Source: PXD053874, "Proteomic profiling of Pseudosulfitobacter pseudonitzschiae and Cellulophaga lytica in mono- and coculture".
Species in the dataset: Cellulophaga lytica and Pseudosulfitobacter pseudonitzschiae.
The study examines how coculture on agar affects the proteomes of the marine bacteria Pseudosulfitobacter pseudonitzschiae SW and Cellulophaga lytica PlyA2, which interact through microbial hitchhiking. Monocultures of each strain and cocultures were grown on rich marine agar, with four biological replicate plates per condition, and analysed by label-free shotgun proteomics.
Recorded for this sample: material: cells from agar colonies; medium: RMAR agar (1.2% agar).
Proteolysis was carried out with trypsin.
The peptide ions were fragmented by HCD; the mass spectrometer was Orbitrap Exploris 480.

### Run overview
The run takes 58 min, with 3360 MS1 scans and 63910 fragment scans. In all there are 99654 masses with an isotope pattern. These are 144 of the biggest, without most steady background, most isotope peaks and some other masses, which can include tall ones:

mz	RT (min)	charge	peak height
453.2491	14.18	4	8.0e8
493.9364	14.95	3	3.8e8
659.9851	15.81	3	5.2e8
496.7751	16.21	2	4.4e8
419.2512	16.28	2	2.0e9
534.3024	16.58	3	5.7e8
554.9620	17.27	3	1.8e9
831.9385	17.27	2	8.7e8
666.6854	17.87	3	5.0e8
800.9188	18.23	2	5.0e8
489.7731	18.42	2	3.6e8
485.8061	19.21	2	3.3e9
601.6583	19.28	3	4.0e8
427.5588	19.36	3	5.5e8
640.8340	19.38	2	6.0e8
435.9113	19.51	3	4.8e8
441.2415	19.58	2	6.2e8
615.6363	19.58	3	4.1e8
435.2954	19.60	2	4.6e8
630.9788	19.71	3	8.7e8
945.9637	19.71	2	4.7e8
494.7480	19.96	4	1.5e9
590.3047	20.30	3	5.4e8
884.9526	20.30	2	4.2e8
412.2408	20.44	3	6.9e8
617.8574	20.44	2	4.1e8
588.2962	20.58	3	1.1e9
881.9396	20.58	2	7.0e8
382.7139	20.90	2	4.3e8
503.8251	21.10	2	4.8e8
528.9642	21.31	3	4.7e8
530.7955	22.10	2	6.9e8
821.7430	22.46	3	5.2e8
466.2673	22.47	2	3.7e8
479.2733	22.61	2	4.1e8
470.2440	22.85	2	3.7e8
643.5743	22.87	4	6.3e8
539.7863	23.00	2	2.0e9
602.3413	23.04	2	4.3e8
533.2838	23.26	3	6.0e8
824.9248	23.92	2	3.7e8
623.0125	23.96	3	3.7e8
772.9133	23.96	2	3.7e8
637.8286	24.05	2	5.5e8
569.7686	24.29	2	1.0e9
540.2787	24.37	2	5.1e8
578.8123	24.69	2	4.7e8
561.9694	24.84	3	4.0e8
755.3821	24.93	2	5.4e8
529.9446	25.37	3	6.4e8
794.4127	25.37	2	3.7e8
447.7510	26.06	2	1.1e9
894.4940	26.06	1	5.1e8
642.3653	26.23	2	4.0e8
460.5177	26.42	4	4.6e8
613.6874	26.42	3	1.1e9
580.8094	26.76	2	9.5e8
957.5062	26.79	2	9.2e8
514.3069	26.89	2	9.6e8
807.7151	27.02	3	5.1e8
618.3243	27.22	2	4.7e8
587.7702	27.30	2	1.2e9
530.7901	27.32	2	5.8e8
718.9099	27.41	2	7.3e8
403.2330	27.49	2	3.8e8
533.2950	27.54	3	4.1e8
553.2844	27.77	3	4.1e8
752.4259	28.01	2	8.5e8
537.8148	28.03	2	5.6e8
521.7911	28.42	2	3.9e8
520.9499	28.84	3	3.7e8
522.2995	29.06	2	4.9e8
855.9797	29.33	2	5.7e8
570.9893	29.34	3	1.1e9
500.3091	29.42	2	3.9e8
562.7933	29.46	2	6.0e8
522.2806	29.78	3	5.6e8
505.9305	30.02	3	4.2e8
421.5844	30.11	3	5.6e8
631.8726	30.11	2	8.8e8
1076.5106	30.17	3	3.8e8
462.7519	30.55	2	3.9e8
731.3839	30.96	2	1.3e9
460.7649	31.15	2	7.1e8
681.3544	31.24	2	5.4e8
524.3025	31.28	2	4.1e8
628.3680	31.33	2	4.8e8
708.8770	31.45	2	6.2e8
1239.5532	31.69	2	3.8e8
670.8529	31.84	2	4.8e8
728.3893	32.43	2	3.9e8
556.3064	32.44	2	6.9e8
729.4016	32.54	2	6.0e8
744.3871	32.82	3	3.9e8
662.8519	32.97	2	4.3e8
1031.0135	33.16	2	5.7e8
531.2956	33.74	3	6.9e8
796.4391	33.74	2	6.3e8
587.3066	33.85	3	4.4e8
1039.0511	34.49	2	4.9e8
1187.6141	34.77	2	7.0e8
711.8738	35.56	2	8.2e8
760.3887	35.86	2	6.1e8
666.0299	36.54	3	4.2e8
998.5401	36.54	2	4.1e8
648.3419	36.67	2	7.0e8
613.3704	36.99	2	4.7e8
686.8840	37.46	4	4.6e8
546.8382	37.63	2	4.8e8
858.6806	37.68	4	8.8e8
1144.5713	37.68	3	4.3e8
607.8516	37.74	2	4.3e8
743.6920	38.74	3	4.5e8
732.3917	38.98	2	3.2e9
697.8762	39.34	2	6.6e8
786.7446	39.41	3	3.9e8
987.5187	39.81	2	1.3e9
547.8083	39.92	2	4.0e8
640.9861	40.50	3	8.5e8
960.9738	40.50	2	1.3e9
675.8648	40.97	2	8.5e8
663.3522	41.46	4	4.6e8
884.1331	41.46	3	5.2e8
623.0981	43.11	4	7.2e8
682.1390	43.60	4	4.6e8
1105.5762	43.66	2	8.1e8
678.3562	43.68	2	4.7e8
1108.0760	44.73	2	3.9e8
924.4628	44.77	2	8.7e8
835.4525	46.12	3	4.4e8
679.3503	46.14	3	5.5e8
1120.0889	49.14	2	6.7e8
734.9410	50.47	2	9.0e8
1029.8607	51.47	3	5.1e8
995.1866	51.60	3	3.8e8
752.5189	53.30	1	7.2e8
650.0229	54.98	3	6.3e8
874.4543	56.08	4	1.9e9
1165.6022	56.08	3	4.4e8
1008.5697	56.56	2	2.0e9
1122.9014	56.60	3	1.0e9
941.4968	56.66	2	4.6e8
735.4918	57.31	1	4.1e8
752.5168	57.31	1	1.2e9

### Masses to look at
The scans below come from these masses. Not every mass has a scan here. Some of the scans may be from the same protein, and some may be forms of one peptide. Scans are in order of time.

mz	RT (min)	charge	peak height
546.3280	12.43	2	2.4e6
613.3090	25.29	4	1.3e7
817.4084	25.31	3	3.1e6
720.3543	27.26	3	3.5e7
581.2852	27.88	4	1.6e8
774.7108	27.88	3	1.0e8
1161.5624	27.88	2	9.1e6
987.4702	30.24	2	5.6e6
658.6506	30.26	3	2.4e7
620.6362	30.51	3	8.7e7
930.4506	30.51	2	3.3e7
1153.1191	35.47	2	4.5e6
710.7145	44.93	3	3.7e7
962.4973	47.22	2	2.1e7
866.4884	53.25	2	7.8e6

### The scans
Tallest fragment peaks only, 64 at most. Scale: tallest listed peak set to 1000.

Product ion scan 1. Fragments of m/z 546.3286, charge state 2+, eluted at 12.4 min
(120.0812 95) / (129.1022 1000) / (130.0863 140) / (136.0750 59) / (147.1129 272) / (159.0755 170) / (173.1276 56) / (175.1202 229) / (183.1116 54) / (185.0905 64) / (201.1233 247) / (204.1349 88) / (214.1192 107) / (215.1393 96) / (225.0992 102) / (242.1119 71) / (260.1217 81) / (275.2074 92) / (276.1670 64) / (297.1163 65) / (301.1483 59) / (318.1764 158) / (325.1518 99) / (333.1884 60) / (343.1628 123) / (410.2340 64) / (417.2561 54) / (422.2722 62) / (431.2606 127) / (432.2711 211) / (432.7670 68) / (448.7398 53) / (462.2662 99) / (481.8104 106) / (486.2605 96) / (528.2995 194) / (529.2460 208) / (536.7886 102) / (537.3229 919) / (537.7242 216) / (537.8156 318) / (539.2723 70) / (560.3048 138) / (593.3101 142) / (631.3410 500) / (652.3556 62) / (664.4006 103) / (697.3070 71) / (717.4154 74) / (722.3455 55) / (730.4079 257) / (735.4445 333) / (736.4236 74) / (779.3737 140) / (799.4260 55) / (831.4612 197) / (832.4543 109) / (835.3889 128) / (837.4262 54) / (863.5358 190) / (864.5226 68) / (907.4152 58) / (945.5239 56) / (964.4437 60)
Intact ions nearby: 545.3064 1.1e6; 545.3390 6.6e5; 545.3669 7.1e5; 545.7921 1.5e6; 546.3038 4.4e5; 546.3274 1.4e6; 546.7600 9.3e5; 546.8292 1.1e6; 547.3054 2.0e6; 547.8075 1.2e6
Marked peaks:
ion	m/z
y1 +K	147.11
y2 +K	275.21
y3 +F	422.27
y5 +EI	664.40
y6 +A	735.44
y7 +K	863.54
y7^2	432.27
y8^2 +V	481.81
b8	945.52
y1-H2O	129.10
y1-NH3	130.09
y6-H2O	717.42
b4-H2O	410.23
b5-H2O	539.27
b6-H2O	652.36
b7-H2O	799.43
a2	201.12
parent-H2O^2	537.32
parent-NH3^2	537.82
imm(F)	120.08
Peptide candidates:
  EVKAEIFKK (0.99)
Likely co-fragmented peptide: TGTTVAEINGK (2+, m/z 545.79): b2 159.08, y2 204.13, b3 260.12, y3 318.18, y4 431.26, y5 560.30, y6 631.34, y7 730.41, y8 831.46

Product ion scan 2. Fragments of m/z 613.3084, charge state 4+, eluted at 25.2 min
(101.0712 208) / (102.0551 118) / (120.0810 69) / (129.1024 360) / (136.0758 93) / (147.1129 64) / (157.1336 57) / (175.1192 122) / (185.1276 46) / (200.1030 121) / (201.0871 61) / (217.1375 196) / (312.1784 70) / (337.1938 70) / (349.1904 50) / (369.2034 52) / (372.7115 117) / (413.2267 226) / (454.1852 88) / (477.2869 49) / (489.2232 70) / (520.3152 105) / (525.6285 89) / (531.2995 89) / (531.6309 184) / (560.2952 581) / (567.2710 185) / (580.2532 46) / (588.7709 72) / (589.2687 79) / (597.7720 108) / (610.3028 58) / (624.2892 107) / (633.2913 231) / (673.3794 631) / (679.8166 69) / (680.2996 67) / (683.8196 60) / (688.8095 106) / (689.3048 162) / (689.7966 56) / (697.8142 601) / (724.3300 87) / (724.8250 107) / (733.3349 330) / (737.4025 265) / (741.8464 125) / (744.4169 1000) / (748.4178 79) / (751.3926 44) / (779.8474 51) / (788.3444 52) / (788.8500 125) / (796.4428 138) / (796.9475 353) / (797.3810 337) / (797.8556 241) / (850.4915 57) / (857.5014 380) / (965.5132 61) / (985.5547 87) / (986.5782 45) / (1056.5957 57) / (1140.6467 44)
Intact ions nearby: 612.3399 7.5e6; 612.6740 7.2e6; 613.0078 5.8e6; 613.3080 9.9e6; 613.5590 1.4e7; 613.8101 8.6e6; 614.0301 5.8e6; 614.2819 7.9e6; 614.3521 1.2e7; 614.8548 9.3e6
Marked peaks:
ion	m/z
y1 +R	175.12
y2 +H	312.18
y3 +T	413.23
y4 +F	560.30
y5 +L	673.38
y5^2	337.19
y6 +A	744.42
y6^2	372.71
y7 +I	857.50
y8 +Q	985.55
y9 +A	1056.60
y14^2	751.39
b3 +KYG	349.19
b4 +K	477.29
b11^2	597.77
b12^2 +A	633.29
b13^2 +E	697.81
b14^2 +A	733.33
b14^3	489.22
b11-H2O^2	588.77
b12-H2O^2	624.29
b13-H2O^2	688.81
b13-NH3^2	689.30
b14-H2O^2	724.33
b14-NH3^2	724.83
b15-NH3^2	788.85
int(IA-CO)	157.13
int(IA)	185.13
int(AQ)	200.10
int(AE)	201.09
imm(Q)	101.07
imm(E)	102.06
imm(F)	120.08
imm(Y)	136.08
b11-H2O^2 13C	589.27
Peptide candidates:
  KYGKNENDSGTAEAQIALFTHR (0.99)
Likely co-fragmented peptide: AMHNLPSNNDDDYDLPYKMAK (4+, m/z 613.78): y1 147.11, b4 454.19, b5 567.27, y6 737.40, y7 850.49, y8 965.51

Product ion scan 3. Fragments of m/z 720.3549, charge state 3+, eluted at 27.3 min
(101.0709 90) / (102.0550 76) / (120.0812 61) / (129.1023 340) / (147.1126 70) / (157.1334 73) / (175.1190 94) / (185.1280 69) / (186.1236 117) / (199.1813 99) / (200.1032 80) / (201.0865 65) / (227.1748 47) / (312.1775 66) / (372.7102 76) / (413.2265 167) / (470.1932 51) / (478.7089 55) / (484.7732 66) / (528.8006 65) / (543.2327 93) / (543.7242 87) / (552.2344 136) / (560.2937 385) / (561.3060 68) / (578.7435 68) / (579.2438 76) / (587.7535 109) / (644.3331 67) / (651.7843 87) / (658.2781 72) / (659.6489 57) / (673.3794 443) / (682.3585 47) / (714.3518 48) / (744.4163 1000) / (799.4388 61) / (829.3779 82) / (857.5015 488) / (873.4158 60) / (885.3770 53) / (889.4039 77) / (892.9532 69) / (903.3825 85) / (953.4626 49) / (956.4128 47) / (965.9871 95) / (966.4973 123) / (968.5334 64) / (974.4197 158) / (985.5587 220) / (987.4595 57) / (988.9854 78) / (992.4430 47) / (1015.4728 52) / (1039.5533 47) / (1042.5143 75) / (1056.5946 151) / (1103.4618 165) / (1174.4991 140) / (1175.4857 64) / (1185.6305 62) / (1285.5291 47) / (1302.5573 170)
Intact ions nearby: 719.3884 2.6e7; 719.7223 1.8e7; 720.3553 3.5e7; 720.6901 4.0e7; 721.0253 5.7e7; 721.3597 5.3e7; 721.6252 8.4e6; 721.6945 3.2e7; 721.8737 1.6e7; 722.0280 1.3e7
Against scan 2, this peptide measures about 291.16 Da lighter. Shared peaks include that scan's y3, y4, y5, y6, y6^2, y7, y8 and y9. Shifted by that mass, divided by the ion's charge: scan 2's b4 to 186.12 (b2 here), b13^2 to 552.23 (b11^2 here), b14^2 to 587.75 (b12^2 here).
Marked peaks:
ion	m/z
y1 +R	175.12
y2 +H	312.18
y3 +T	413.23
y4 +F	560.29
y5 +L	673.38
y6 +A	744.42
y6^2	372.71
y7 +I	857.50
y8 +Q	985.56
y9 +A	1056.59
y9^2	528.80
y10 +E	1185.63
b2 +GK	186.12
b6	658.28
b9 +SGT	903.38
b10 +A	974.42
b11 +E	1103.46
b11^2	552.23
b12 +A	1174.50
b12^2	587.75
b13 +Q	1302.56
b13^2	651.78
y8-NH3	968.53
y8-NH3^2	484.77
y19-H2O^2	1042.51
b9-H2O	885.38
b10-H2O	956.41
b10-H2O^2	478.71
b11-H2O^2	543.23
b11-NH3^2	543.72
b12-H2O^2	578.74
b12-NH3^2	579.24
b13-NH3	1285.53
parent-H2O^3	714.35
int(IA-CO)	157.13
int(IA)	185.13
int(AQ)	200.10
int(AE)	201.09
imm(Q)	101.07
imm(E)	102.06
imm(F)	120.08
Peptide candidates:
  GKNENDSGTAEAQIALFTHR (0.98)

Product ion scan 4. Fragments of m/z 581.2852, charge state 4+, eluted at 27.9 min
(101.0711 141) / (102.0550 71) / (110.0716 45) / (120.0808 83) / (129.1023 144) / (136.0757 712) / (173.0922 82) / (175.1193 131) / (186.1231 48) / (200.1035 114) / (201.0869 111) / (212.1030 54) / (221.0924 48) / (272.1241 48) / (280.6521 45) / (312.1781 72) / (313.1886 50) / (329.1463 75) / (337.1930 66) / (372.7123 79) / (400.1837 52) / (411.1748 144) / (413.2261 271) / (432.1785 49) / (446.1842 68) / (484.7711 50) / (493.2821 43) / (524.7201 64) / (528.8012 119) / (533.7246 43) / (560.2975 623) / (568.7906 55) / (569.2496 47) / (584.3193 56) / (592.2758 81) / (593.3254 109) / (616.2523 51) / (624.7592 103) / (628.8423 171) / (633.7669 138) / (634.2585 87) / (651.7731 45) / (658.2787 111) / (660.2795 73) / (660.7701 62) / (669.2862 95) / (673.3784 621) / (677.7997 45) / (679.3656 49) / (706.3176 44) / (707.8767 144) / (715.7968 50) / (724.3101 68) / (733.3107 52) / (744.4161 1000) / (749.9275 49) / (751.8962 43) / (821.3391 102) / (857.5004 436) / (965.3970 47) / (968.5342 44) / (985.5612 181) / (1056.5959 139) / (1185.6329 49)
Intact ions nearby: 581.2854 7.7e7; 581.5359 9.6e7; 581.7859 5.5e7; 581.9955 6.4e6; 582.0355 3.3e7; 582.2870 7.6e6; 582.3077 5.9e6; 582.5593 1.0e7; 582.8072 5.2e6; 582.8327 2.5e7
Against scan 2, this peptide measures about 128.09 Da lighter. Recurring here: scan 2's y4, y5, y5^2, y6, y6^2, y7, y8 and y9. Shifted by that mass, divided by the ion's charge: that scan's b3 to 221.09 (b2 here), b11^2 to 533.72 (b10^2 here), b12^2 to 569.25 (b11^2 here), b13^2 to 633.77 (b12^2 here), b14^2 to 669.29 (b13^2 here).
Marked peaks:
ion	m/z
y1 +R	175.12
y2 +H	312.18
y3 +T	413.23
y4 +F	560.30
y4^2	280.65
y5 +L	673.38
y5^2	337.19
y6 +A	744.42
y6^2	372.71
y7 +I	857.50
y8 +Q	985.56
y8^2	493.28
y9 +A	1056.60
y9^2	528.80
y10 +E	1185.63
y10^2	593.33
y11^2 +A	628.84
y12^2 +T	679.37
y13^2 +G	707.88
b2 +YG	221.09
b5 +KNE	592.28
b6 +N	706.32
b7 +D	821.34
b7^2	411.17
b9 +SG	965.40
b10^2 +T	533.72
b11^2 +A	569.25
b12^2 +E	633.77
b13^2 +A	669.29
b14^2 +Q	733.31
y8-NH3	968.53
y8-NH3^2	484.77
y10-H2O^2	584.32
b10-H2O^2	524.72
b12-H2O^2	624.76
b13-H2O^2	660.28
b13-NH3^2	660.77
b14-H2O^2	724.31
int(TA)	173.09
int(GK)	186.12
int(AQ)	200.10
int(AE)	201.09
int(AEA)	272.12
int(AQI)	313.19
int(EAQ)	329.15
int(AEAQ)	400.18
imm(Q)	101.07
imm(E)	102.06
imm(H)	110.07
imm(F)	120.08
imm(Y)	136.08
Peptide candidates:
  YGKNENDSGTAEAQIALFTHR (0.99)

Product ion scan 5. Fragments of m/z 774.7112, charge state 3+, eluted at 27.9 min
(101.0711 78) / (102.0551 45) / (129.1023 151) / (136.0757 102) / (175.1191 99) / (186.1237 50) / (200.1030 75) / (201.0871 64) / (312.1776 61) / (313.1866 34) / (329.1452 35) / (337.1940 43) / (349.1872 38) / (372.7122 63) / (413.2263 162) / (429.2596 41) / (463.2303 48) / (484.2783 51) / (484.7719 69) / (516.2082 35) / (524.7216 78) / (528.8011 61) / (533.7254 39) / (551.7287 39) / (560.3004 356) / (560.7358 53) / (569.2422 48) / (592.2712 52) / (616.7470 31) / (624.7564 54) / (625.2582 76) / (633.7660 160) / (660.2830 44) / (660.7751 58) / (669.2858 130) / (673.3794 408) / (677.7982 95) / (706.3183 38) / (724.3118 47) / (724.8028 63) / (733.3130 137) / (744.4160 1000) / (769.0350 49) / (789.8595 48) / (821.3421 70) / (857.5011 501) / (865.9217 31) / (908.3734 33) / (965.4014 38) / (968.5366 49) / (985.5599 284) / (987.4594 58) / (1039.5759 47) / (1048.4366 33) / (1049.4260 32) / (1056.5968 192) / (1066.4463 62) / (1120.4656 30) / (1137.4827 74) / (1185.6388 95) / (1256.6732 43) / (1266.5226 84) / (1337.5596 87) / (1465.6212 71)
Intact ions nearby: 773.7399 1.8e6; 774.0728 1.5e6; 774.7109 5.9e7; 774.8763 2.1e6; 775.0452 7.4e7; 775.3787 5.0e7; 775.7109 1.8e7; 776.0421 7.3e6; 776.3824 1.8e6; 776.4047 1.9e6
The same neutral mass as scan 4, at another charge and at about the same time. Shared peaks include that scan's y5^2, y6, y6^2, y7, y8, y9, y9^2 and y10.
Marked peaks:
ion	m/z
y1 +R	175.12
y2 +H	312.18
y3 +T	413.23
y4 +F	560.30
y5 +L	673.38
y5^2	337.19
y6 +A	744.42
y6^2	372.71
y7 +I	857.50
y8 +Q	985.56
y9 +A	1056.60
y9^2	528.80
y10 +E	1185.64
y11 +A	1256.67
y16^2	865.92
b3 +YGK	349.19
b4 +N	463.23
b5 +E	592.27
b6 +N	706.32
b7 +D	821.34
b8 +S	908.37
b9 +G	965.40
b10 +T	1066.45
b10^2	533.73
b11 +A	1137.48
b11^2	569.24
b12 +E	1266.52
b12^2	633.77
b13 +A	1337.56
b13^2	669.29
b14 +Q	1465.62
b14^2	733.31
b15^2 +I	789.86
y8-NH3	968.54
y8-H2O^2	484.28
y8-NH3^2	484.77
y9-NH3	1039.58
b10-H2O	1048.44
b10-NH3	1049.43
b10-H2O^2	524.72
b11-NH3	1120.47
b11-NH3^2	560.74
b12-H2O^2	624.76
b12-NH3^2	625.26
b13-H2O^2	660.28
b13-NH3^2	660.78
b14-H2O^2	724.31
b14-NH3^2	724.80
parent-NH3^3	769.04
int(GK)	186.12
int(AQ)	200.10
int(AE)	201.09
int(AQI)	313.19
int(EAQ)	329.15
imm(Q)	101.07
imm(E)	102.06
imm(Y)	136.08
Peptide candidates:
  YGKNENDSGTAEAQIALFTHR (0.99)

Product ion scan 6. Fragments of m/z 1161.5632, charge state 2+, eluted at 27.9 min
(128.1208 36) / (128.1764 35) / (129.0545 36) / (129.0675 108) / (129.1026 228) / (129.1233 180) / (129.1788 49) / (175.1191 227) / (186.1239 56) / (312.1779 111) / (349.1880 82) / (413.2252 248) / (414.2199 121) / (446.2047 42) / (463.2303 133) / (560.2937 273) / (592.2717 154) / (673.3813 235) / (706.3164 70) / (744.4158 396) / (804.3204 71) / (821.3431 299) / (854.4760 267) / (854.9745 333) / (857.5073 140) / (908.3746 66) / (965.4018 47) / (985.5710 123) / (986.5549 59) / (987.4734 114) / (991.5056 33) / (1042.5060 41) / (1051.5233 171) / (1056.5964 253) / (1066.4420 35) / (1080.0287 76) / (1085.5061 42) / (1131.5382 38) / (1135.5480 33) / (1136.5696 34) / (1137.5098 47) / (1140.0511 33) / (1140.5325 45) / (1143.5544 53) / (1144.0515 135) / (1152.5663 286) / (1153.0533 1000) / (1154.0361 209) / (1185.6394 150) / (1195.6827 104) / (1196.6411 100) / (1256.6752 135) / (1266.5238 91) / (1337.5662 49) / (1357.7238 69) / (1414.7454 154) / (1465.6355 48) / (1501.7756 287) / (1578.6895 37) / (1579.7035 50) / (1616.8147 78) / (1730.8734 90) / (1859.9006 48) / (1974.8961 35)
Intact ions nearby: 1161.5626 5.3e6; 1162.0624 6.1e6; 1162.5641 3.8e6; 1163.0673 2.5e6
The same neutral mass as scan 5, at another charge and at about the same time. Recurring here: that scan's y3, y4, y5, y6, y7, y9, y10 and y11.
Marked peaks:
ion	m/z
y1 +R	175.12
y2 +H	312.18
y3 +T	413.23
y4 +F	560.29
y5 +L	673.38
y6 +A	744.42
y7 +I	857.51
y9 +AQ	1056.60
y10 +E	1185.64
y11 +A	1256.68
y12 +T	1357.72
y13 +G	1414.75
y14 +S	1501.78
y15 +D	1616.81
y17 +EN	1859.90
y18^2 +N	987.47
y19^2 +K	1051.52
y20^2 +G	1080.03
b3 +YGK	349.19
b4 +N	463.23
b5 +E	592.27
b6 +N	706.32
b7 +D	821.34
b8 +S	908.37
b9 +G	965.40
b10 +T	1066.44
b12 +AE	1266.52
b13 +A	1337.57
b14 +Q	1465.64
b15 +I	1578.69
y19-H2O^2	1042.51
b4-NH3	446.20
b7-NH3	804.32
parent-H2O^2	1152.57
parent-NH3^2	1153.05
int(GK)	186.12
b15 13C	1579.70
Peptide candidates:
  YGKNENDSGTAEAQIALFTHR (0.99)

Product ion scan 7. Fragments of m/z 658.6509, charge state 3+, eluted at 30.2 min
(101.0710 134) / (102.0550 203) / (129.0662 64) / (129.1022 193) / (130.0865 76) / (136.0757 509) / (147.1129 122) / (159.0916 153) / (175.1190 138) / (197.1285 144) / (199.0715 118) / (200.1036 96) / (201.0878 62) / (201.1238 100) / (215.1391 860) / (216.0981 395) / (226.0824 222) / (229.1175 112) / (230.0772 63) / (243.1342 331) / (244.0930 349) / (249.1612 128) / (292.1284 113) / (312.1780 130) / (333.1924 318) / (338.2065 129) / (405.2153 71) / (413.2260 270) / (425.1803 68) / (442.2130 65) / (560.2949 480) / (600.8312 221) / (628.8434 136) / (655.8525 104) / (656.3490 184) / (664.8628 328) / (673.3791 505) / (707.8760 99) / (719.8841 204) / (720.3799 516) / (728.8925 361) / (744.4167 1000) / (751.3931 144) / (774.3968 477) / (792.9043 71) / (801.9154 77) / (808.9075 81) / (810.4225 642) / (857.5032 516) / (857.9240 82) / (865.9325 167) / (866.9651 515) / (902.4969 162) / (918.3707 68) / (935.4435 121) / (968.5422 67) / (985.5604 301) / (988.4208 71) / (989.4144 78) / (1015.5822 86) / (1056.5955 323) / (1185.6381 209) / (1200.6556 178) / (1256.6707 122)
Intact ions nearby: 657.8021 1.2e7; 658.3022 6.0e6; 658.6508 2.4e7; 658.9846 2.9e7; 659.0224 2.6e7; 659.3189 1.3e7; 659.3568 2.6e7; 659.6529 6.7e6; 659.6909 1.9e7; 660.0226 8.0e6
Compared with scan 3, this peptide measures about 185.11 Da lighter. Shared peaks include that scan's y3, y4, y5, y6, y7, y8, y9 and y10.
Marked peaks:
ion	m/z
y1 +R	175.12
y2 +H	312.18
y3 +T	413.23
y4 +F	560.29
y5 +L	673.38
y6 +A	744.42
y7 +I	857.50
y8 +Q	985.56
y9 +A	1056.60
y10 +E	1185.64
y11 +A	1256.67
y11^2	628.84
y13^2 +GT	707.88
y14^2 +S	751.39
y15^2 +D	808.91
y16^2 +N	865.93
b2 +NE	244.09
y5-NH3	656.35
b2-H2O	226.08
a2	216.10
int(AQ)	200.10
int(AE)	201.09
int(ND)	230.08
imm(Q)	101.07
imm(E)	102.06
Peptide candidates:
  NENDSGTAEAQIALFTHR (0.99)
Likely co-fragmented peptide: EILYQQGQLKPNMVWK (3+, m/z 659.02): y1 147.11, b2 243.13, y2 333.19, y6 774.40, y7 902.50, y8 1015.58, y10 1200.66

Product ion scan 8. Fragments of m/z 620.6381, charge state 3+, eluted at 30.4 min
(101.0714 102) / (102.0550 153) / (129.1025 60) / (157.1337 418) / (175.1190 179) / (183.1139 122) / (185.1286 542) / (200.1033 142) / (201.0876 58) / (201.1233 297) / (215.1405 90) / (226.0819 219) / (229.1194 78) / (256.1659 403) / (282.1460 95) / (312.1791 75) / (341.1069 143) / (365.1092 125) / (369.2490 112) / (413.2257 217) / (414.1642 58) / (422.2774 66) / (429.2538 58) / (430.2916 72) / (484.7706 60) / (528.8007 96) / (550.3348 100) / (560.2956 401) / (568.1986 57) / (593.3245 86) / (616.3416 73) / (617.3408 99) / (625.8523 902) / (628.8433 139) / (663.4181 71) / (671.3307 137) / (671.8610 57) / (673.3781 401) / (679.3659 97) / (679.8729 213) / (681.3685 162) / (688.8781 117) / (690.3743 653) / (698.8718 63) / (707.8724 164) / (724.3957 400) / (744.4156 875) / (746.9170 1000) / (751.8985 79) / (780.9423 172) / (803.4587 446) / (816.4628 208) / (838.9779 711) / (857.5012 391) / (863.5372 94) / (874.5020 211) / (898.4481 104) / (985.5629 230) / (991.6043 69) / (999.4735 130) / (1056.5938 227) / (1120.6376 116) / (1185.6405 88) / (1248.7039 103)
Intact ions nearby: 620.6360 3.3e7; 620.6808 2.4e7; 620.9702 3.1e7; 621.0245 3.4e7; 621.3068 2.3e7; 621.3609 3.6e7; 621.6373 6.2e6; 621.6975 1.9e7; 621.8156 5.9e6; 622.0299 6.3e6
Compared with scan 7, the neutral mass is about 114.04 Da lighter. The peaks in common include that scan's y5, y6, y7, y8, y9, y10, y11^2 and y13^2.
Marked peaks:
ion	m/z
y1 +R	175.12
y2 +H	312.18
y3 +T	413.23
y4 +F	560.30
y5 +L	673.38
y6 +A	744.42
y7 +I	857.50
y7^2	429.25
y8 +Q	985.56
y9 +A	1056.59
y9^2	528.80
y10 +E	1185.64
y10^2	593.32
y11^2 +A	628.84
y12^2 +T	679.37
y13^2 +G	707.87
y8-NH3^2	484.77
y13-H2O^2	698.87
b2-H2O	226.08
b3-H2O	341.11
a1	102.06
imm(Q)	101.07
Peptide candidates:
  ENDSGTAEAQIALFTHR (0.99)

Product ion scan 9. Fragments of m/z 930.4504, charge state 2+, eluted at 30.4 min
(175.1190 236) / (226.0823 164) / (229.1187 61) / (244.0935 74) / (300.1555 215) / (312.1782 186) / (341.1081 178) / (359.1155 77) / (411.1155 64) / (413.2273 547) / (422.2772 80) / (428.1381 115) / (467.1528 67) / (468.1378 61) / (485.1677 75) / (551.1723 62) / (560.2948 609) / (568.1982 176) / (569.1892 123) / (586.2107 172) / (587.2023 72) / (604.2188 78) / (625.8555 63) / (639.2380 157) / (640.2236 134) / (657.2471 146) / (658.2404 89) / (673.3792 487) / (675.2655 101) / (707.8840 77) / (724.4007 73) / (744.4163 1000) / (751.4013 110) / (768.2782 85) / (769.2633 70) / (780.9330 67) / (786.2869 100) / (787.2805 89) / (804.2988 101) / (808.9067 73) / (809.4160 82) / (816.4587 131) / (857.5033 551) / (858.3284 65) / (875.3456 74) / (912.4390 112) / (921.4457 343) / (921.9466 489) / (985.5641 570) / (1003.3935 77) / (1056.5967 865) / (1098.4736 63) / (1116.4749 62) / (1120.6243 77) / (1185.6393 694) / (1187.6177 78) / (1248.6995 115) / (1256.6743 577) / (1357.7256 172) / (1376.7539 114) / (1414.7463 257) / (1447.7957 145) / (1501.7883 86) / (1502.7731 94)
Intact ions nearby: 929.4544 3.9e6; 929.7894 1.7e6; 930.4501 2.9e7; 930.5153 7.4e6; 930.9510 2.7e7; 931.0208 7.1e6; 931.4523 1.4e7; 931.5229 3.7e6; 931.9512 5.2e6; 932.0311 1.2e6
Same neutral mass as scan 8, in a different charge state and at about the same time. Shared peaks include that scan's y4, y5, y6, y7, y8, y9, y10 and y13^2.
Marked peaks:
ion	m/z
y1 +R	175.12
y2 +H	312.18
y3 +T	413.23
y4 +F	560.29
y5 +L	673.38
y6 +A	744.42
y7 +I	857.50
y8 +Q	985.56
y9 +A	1056.60
y10 +E	1185.64
y11 +A	1256.67
y12 +T	1357.73
y13 +G	1414.75
y13^2	707.88
y14 +S	1501.79
y14^2	751.40
y15^2 +D	808.91
b2 +EN	244.09
b3 +D	359.12
b6 +SGT	604.22
b7 +A	675.27
b8 +E	804.30
b9 +A	875.35
b10 +Q	1003.39
b11 +I	1116.47
b2-H2O	226.08
b3-H2O	341.11
b4-H2O	428.14
b5-H2O	485.17
b6-H2O	586.21
b6-NH3	587.20
b7-H2O	657.25
b7-NH3	658.24
b8-H2O	786.29
b8-NH3	787.28
b11-H2O	1098.47
parent-H2O^2	921.45
parent-NH3^2	921.95
Peptide candidates:
  ENDSGTAEAQIALFTHR (0.99)

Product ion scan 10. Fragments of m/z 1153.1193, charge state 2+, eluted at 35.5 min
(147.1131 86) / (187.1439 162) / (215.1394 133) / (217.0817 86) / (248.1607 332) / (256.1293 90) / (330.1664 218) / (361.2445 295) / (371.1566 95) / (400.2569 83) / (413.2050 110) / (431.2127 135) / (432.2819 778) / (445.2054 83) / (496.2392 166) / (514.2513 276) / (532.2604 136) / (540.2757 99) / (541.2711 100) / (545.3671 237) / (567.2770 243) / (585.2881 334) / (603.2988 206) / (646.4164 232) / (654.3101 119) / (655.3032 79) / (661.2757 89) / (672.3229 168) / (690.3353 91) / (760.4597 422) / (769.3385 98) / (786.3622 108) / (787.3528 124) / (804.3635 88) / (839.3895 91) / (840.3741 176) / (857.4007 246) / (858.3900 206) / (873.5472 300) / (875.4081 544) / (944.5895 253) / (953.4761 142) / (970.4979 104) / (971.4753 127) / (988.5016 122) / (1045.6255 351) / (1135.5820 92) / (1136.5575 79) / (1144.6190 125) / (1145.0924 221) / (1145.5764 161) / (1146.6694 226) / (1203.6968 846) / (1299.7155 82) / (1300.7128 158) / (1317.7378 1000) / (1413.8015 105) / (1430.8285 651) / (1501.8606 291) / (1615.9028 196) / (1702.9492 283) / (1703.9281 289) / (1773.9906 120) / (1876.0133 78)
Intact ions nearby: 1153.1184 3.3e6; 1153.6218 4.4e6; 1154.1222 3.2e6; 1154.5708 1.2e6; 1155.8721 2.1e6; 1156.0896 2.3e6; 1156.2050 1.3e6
Marked peaks:
ion	m/z
y1 +K	147.11
y2 +T	248.16
y3 +L	361.24
y4 +A	432.28
y5 +I	545.37
y6 +T	646.42
y7 +N	760.46
y8 +L	873.55
y9 +A	944.59
y10 +T	1045.63
y11 +T	1146.67
y12 +G	1203.70
y13 +N	1317.74
y14 +L	1430.83
y15 +A	1501.86
y16 +N	1615.90
y17 +S	1702.95
y18 +A	1773.99
b2 +TL	215.14
b3 +D	330.17
b4 +T	431.21
b5 +T	532.26
b6 +A	603.30
b7 +S	690.34
b8 +N	804.36
b9 +A	875.41
b10 +L	988.50
y13-H2O	1299.72
y13-NH3	1300.71
y14-NH3	1413.80
b4-H2O	413.21
b5-H2O	514.25
b6-H2O	585.29
b7-H2O	672.32
b8-H2O	786.36
b8-NH3	787.35
b9-H2O	857.40
b9-NH3	858.39
b10-H2O	970.50
b10-NH3	971.48
a2	187.14
parent-NH3^2	1144.62
int(DT)	217.08
Peptide candidates:
  TLDTTASNALNGTTALNTIALTK (0.99)

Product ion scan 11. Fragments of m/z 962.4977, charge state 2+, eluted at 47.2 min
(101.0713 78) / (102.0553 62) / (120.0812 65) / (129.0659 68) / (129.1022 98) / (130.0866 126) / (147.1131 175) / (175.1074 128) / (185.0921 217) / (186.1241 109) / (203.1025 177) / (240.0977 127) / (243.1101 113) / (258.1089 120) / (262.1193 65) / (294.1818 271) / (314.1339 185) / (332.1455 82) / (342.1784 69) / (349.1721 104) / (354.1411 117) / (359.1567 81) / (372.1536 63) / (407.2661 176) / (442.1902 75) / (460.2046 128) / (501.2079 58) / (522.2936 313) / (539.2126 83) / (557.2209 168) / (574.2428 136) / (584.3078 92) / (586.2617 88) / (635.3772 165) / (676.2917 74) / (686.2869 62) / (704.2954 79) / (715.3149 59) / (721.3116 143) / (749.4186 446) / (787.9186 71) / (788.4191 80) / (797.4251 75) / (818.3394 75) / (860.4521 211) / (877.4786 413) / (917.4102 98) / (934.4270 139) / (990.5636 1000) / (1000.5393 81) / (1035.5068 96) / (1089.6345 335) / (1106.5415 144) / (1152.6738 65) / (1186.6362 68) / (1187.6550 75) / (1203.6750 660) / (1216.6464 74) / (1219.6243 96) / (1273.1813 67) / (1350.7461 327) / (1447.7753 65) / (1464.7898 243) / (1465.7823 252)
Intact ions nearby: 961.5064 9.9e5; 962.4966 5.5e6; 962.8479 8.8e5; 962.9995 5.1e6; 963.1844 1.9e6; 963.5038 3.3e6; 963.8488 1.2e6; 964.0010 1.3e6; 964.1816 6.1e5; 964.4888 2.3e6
Marked peaks:
ion	m/z
y1 +K	147.11
y2 +F	294.18
y3 +L	407.27
y4 +D	522.29
y5 +L	635.38
y6 +N	749.42
y7 +Q	877.48
y8 +L	990.56
y9 +V	1089.63
y10 +N	1203.68
y11 +F	1350.75
y12 +N	1464.79
b2 +TT	203.10
b3 +E	332.15
b4 +Q	460.20
b5 +N	574.24
b6 +F	721.31
b8 +NV	934.43
y1-H2O	129.10
y1-NH3	130.09
y7-NH3	860.45
y13-H2O^2	787.92
y13-NH3^2	788.42
b2-H2O	185.09
b3-H2O	314.13
b4-H2O	442.19
b5-NH3	557.22
b6-NH3	704.30
b7-NH3	818.34
b8-NH3	917.41
a2	175.11
int(EQ-H2O)	240.10
int(QN)	243.11
int(EQ)	258.11
int(NF)	262.12
int(EQN-H2O)	354.14
int(TEQ)	359.16
int(EQN)	372.15
imm(Q)	101.07
imm(E)	102.06
imm(F)	120.08
y12 13C	1465.78
Peptide candidates:
  TTEQNFNVLQNLDLFK (0.99)

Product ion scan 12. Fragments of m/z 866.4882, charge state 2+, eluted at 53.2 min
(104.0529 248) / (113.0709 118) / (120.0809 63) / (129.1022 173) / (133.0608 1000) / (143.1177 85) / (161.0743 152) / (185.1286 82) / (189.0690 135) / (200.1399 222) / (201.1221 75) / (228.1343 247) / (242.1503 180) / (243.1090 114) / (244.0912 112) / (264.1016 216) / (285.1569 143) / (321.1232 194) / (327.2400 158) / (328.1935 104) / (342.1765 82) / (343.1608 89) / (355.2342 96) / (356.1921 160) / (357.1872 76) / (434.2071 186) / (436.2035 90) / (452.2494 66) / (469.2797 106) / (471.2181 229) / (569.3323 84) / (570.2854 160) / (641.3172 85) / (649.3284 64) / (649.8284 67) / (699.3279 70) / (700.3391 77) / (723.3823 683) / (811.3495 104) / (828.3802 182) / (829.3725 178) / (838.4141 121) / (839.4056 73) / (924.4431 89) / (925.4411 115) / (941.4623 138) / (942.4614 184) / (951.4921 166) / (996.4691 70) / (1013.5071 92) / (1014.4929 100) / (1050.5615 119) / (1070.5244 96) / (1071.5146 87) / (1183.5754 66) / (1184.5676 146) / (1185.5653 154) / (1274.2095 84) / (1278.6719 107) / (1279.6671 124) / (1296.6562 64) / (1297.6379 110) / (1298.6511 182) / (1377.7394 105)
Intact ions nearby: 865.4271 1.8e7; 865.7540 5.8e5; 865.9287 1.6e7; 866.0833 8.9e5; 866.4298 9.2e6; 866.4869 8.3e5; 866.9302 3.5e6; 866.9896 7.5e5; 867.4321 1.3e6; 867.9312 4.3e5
Marked peaks:
ion	m/z
y7	723.38
y8 +D	838.41
y9 +I	951.49
y10 +V	1050.56
y12 +DL	1278.67
y13 +V	1377.74
b2 +AL	185.13
b3 +G	242.15
b4 +I	355.23
b6 +VD	569.33
y1-H2O	129.10
y2-H2O	200.14
y2-NH3	201.12
a4	327.24
imm(F)	120.08
y12 13C	1279.67
Peptide candidates:
  ALGIVDLVIDPGFGFAK (0.99)

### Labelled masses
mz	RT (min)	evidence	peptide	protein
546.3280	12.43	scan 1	EVKAEIFKK	rpsO
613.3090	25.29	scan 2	KYGKNENDSGTAEAQIALFTHR	rpsO
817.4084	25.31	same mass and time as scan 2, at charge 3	KYGKNENDSGTAEAQIALFTHR	rpsO
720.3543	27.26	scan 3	GKNENDSGTAEAQIALFTHR	rpsO
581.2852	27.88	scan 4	YGKNENDSGTAEAQIALFTHR	rpsO
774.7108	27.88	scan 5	YGKNENDSGTAEAQIALFTHR	rpsO
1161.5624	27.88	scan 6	YGKNENDSGTAEAQIALFTHR	rpsO
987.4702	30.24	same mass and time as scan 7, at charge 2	NENDSGTAEAQIALFTHR	rpsO
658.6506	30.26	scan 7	NENDSGTAEAQIALFTHR	rpsO
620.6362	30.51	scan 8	ENDSGTAEAQIALFTHR	rpsO
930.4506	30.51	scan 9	ENDSGTAEAQIALFTHR	rpsO
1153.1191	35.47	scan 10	TLDTTASNALNGTTALNTIALTK	Dihydropteroate synthase (F0RGE9)
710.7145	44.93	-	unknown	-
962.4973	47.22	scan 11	TTEQNFNVLQNLDLFK	Dihydropteroate synthase (F0RGE9)
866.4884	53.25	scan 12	ALGIVDLVIDPGFGFAK	Dihydropteroate synthase (F0RGE9)

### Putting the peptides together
- Scans 1, 2, 3, 4, 5, 6, 7, 8 and 9: 6 peptides of Small ribosomal subunit protein uS15 (rpsO, F0RB85). These scans cover residues 6-35 of its 89 residues.
- Scans 10, 11 and 12: 3 peptides of Dihydropteroate synthase (Celly_2320, F0RGE9). These scans cover residues 176-208 and 227-249 of its 278 residues.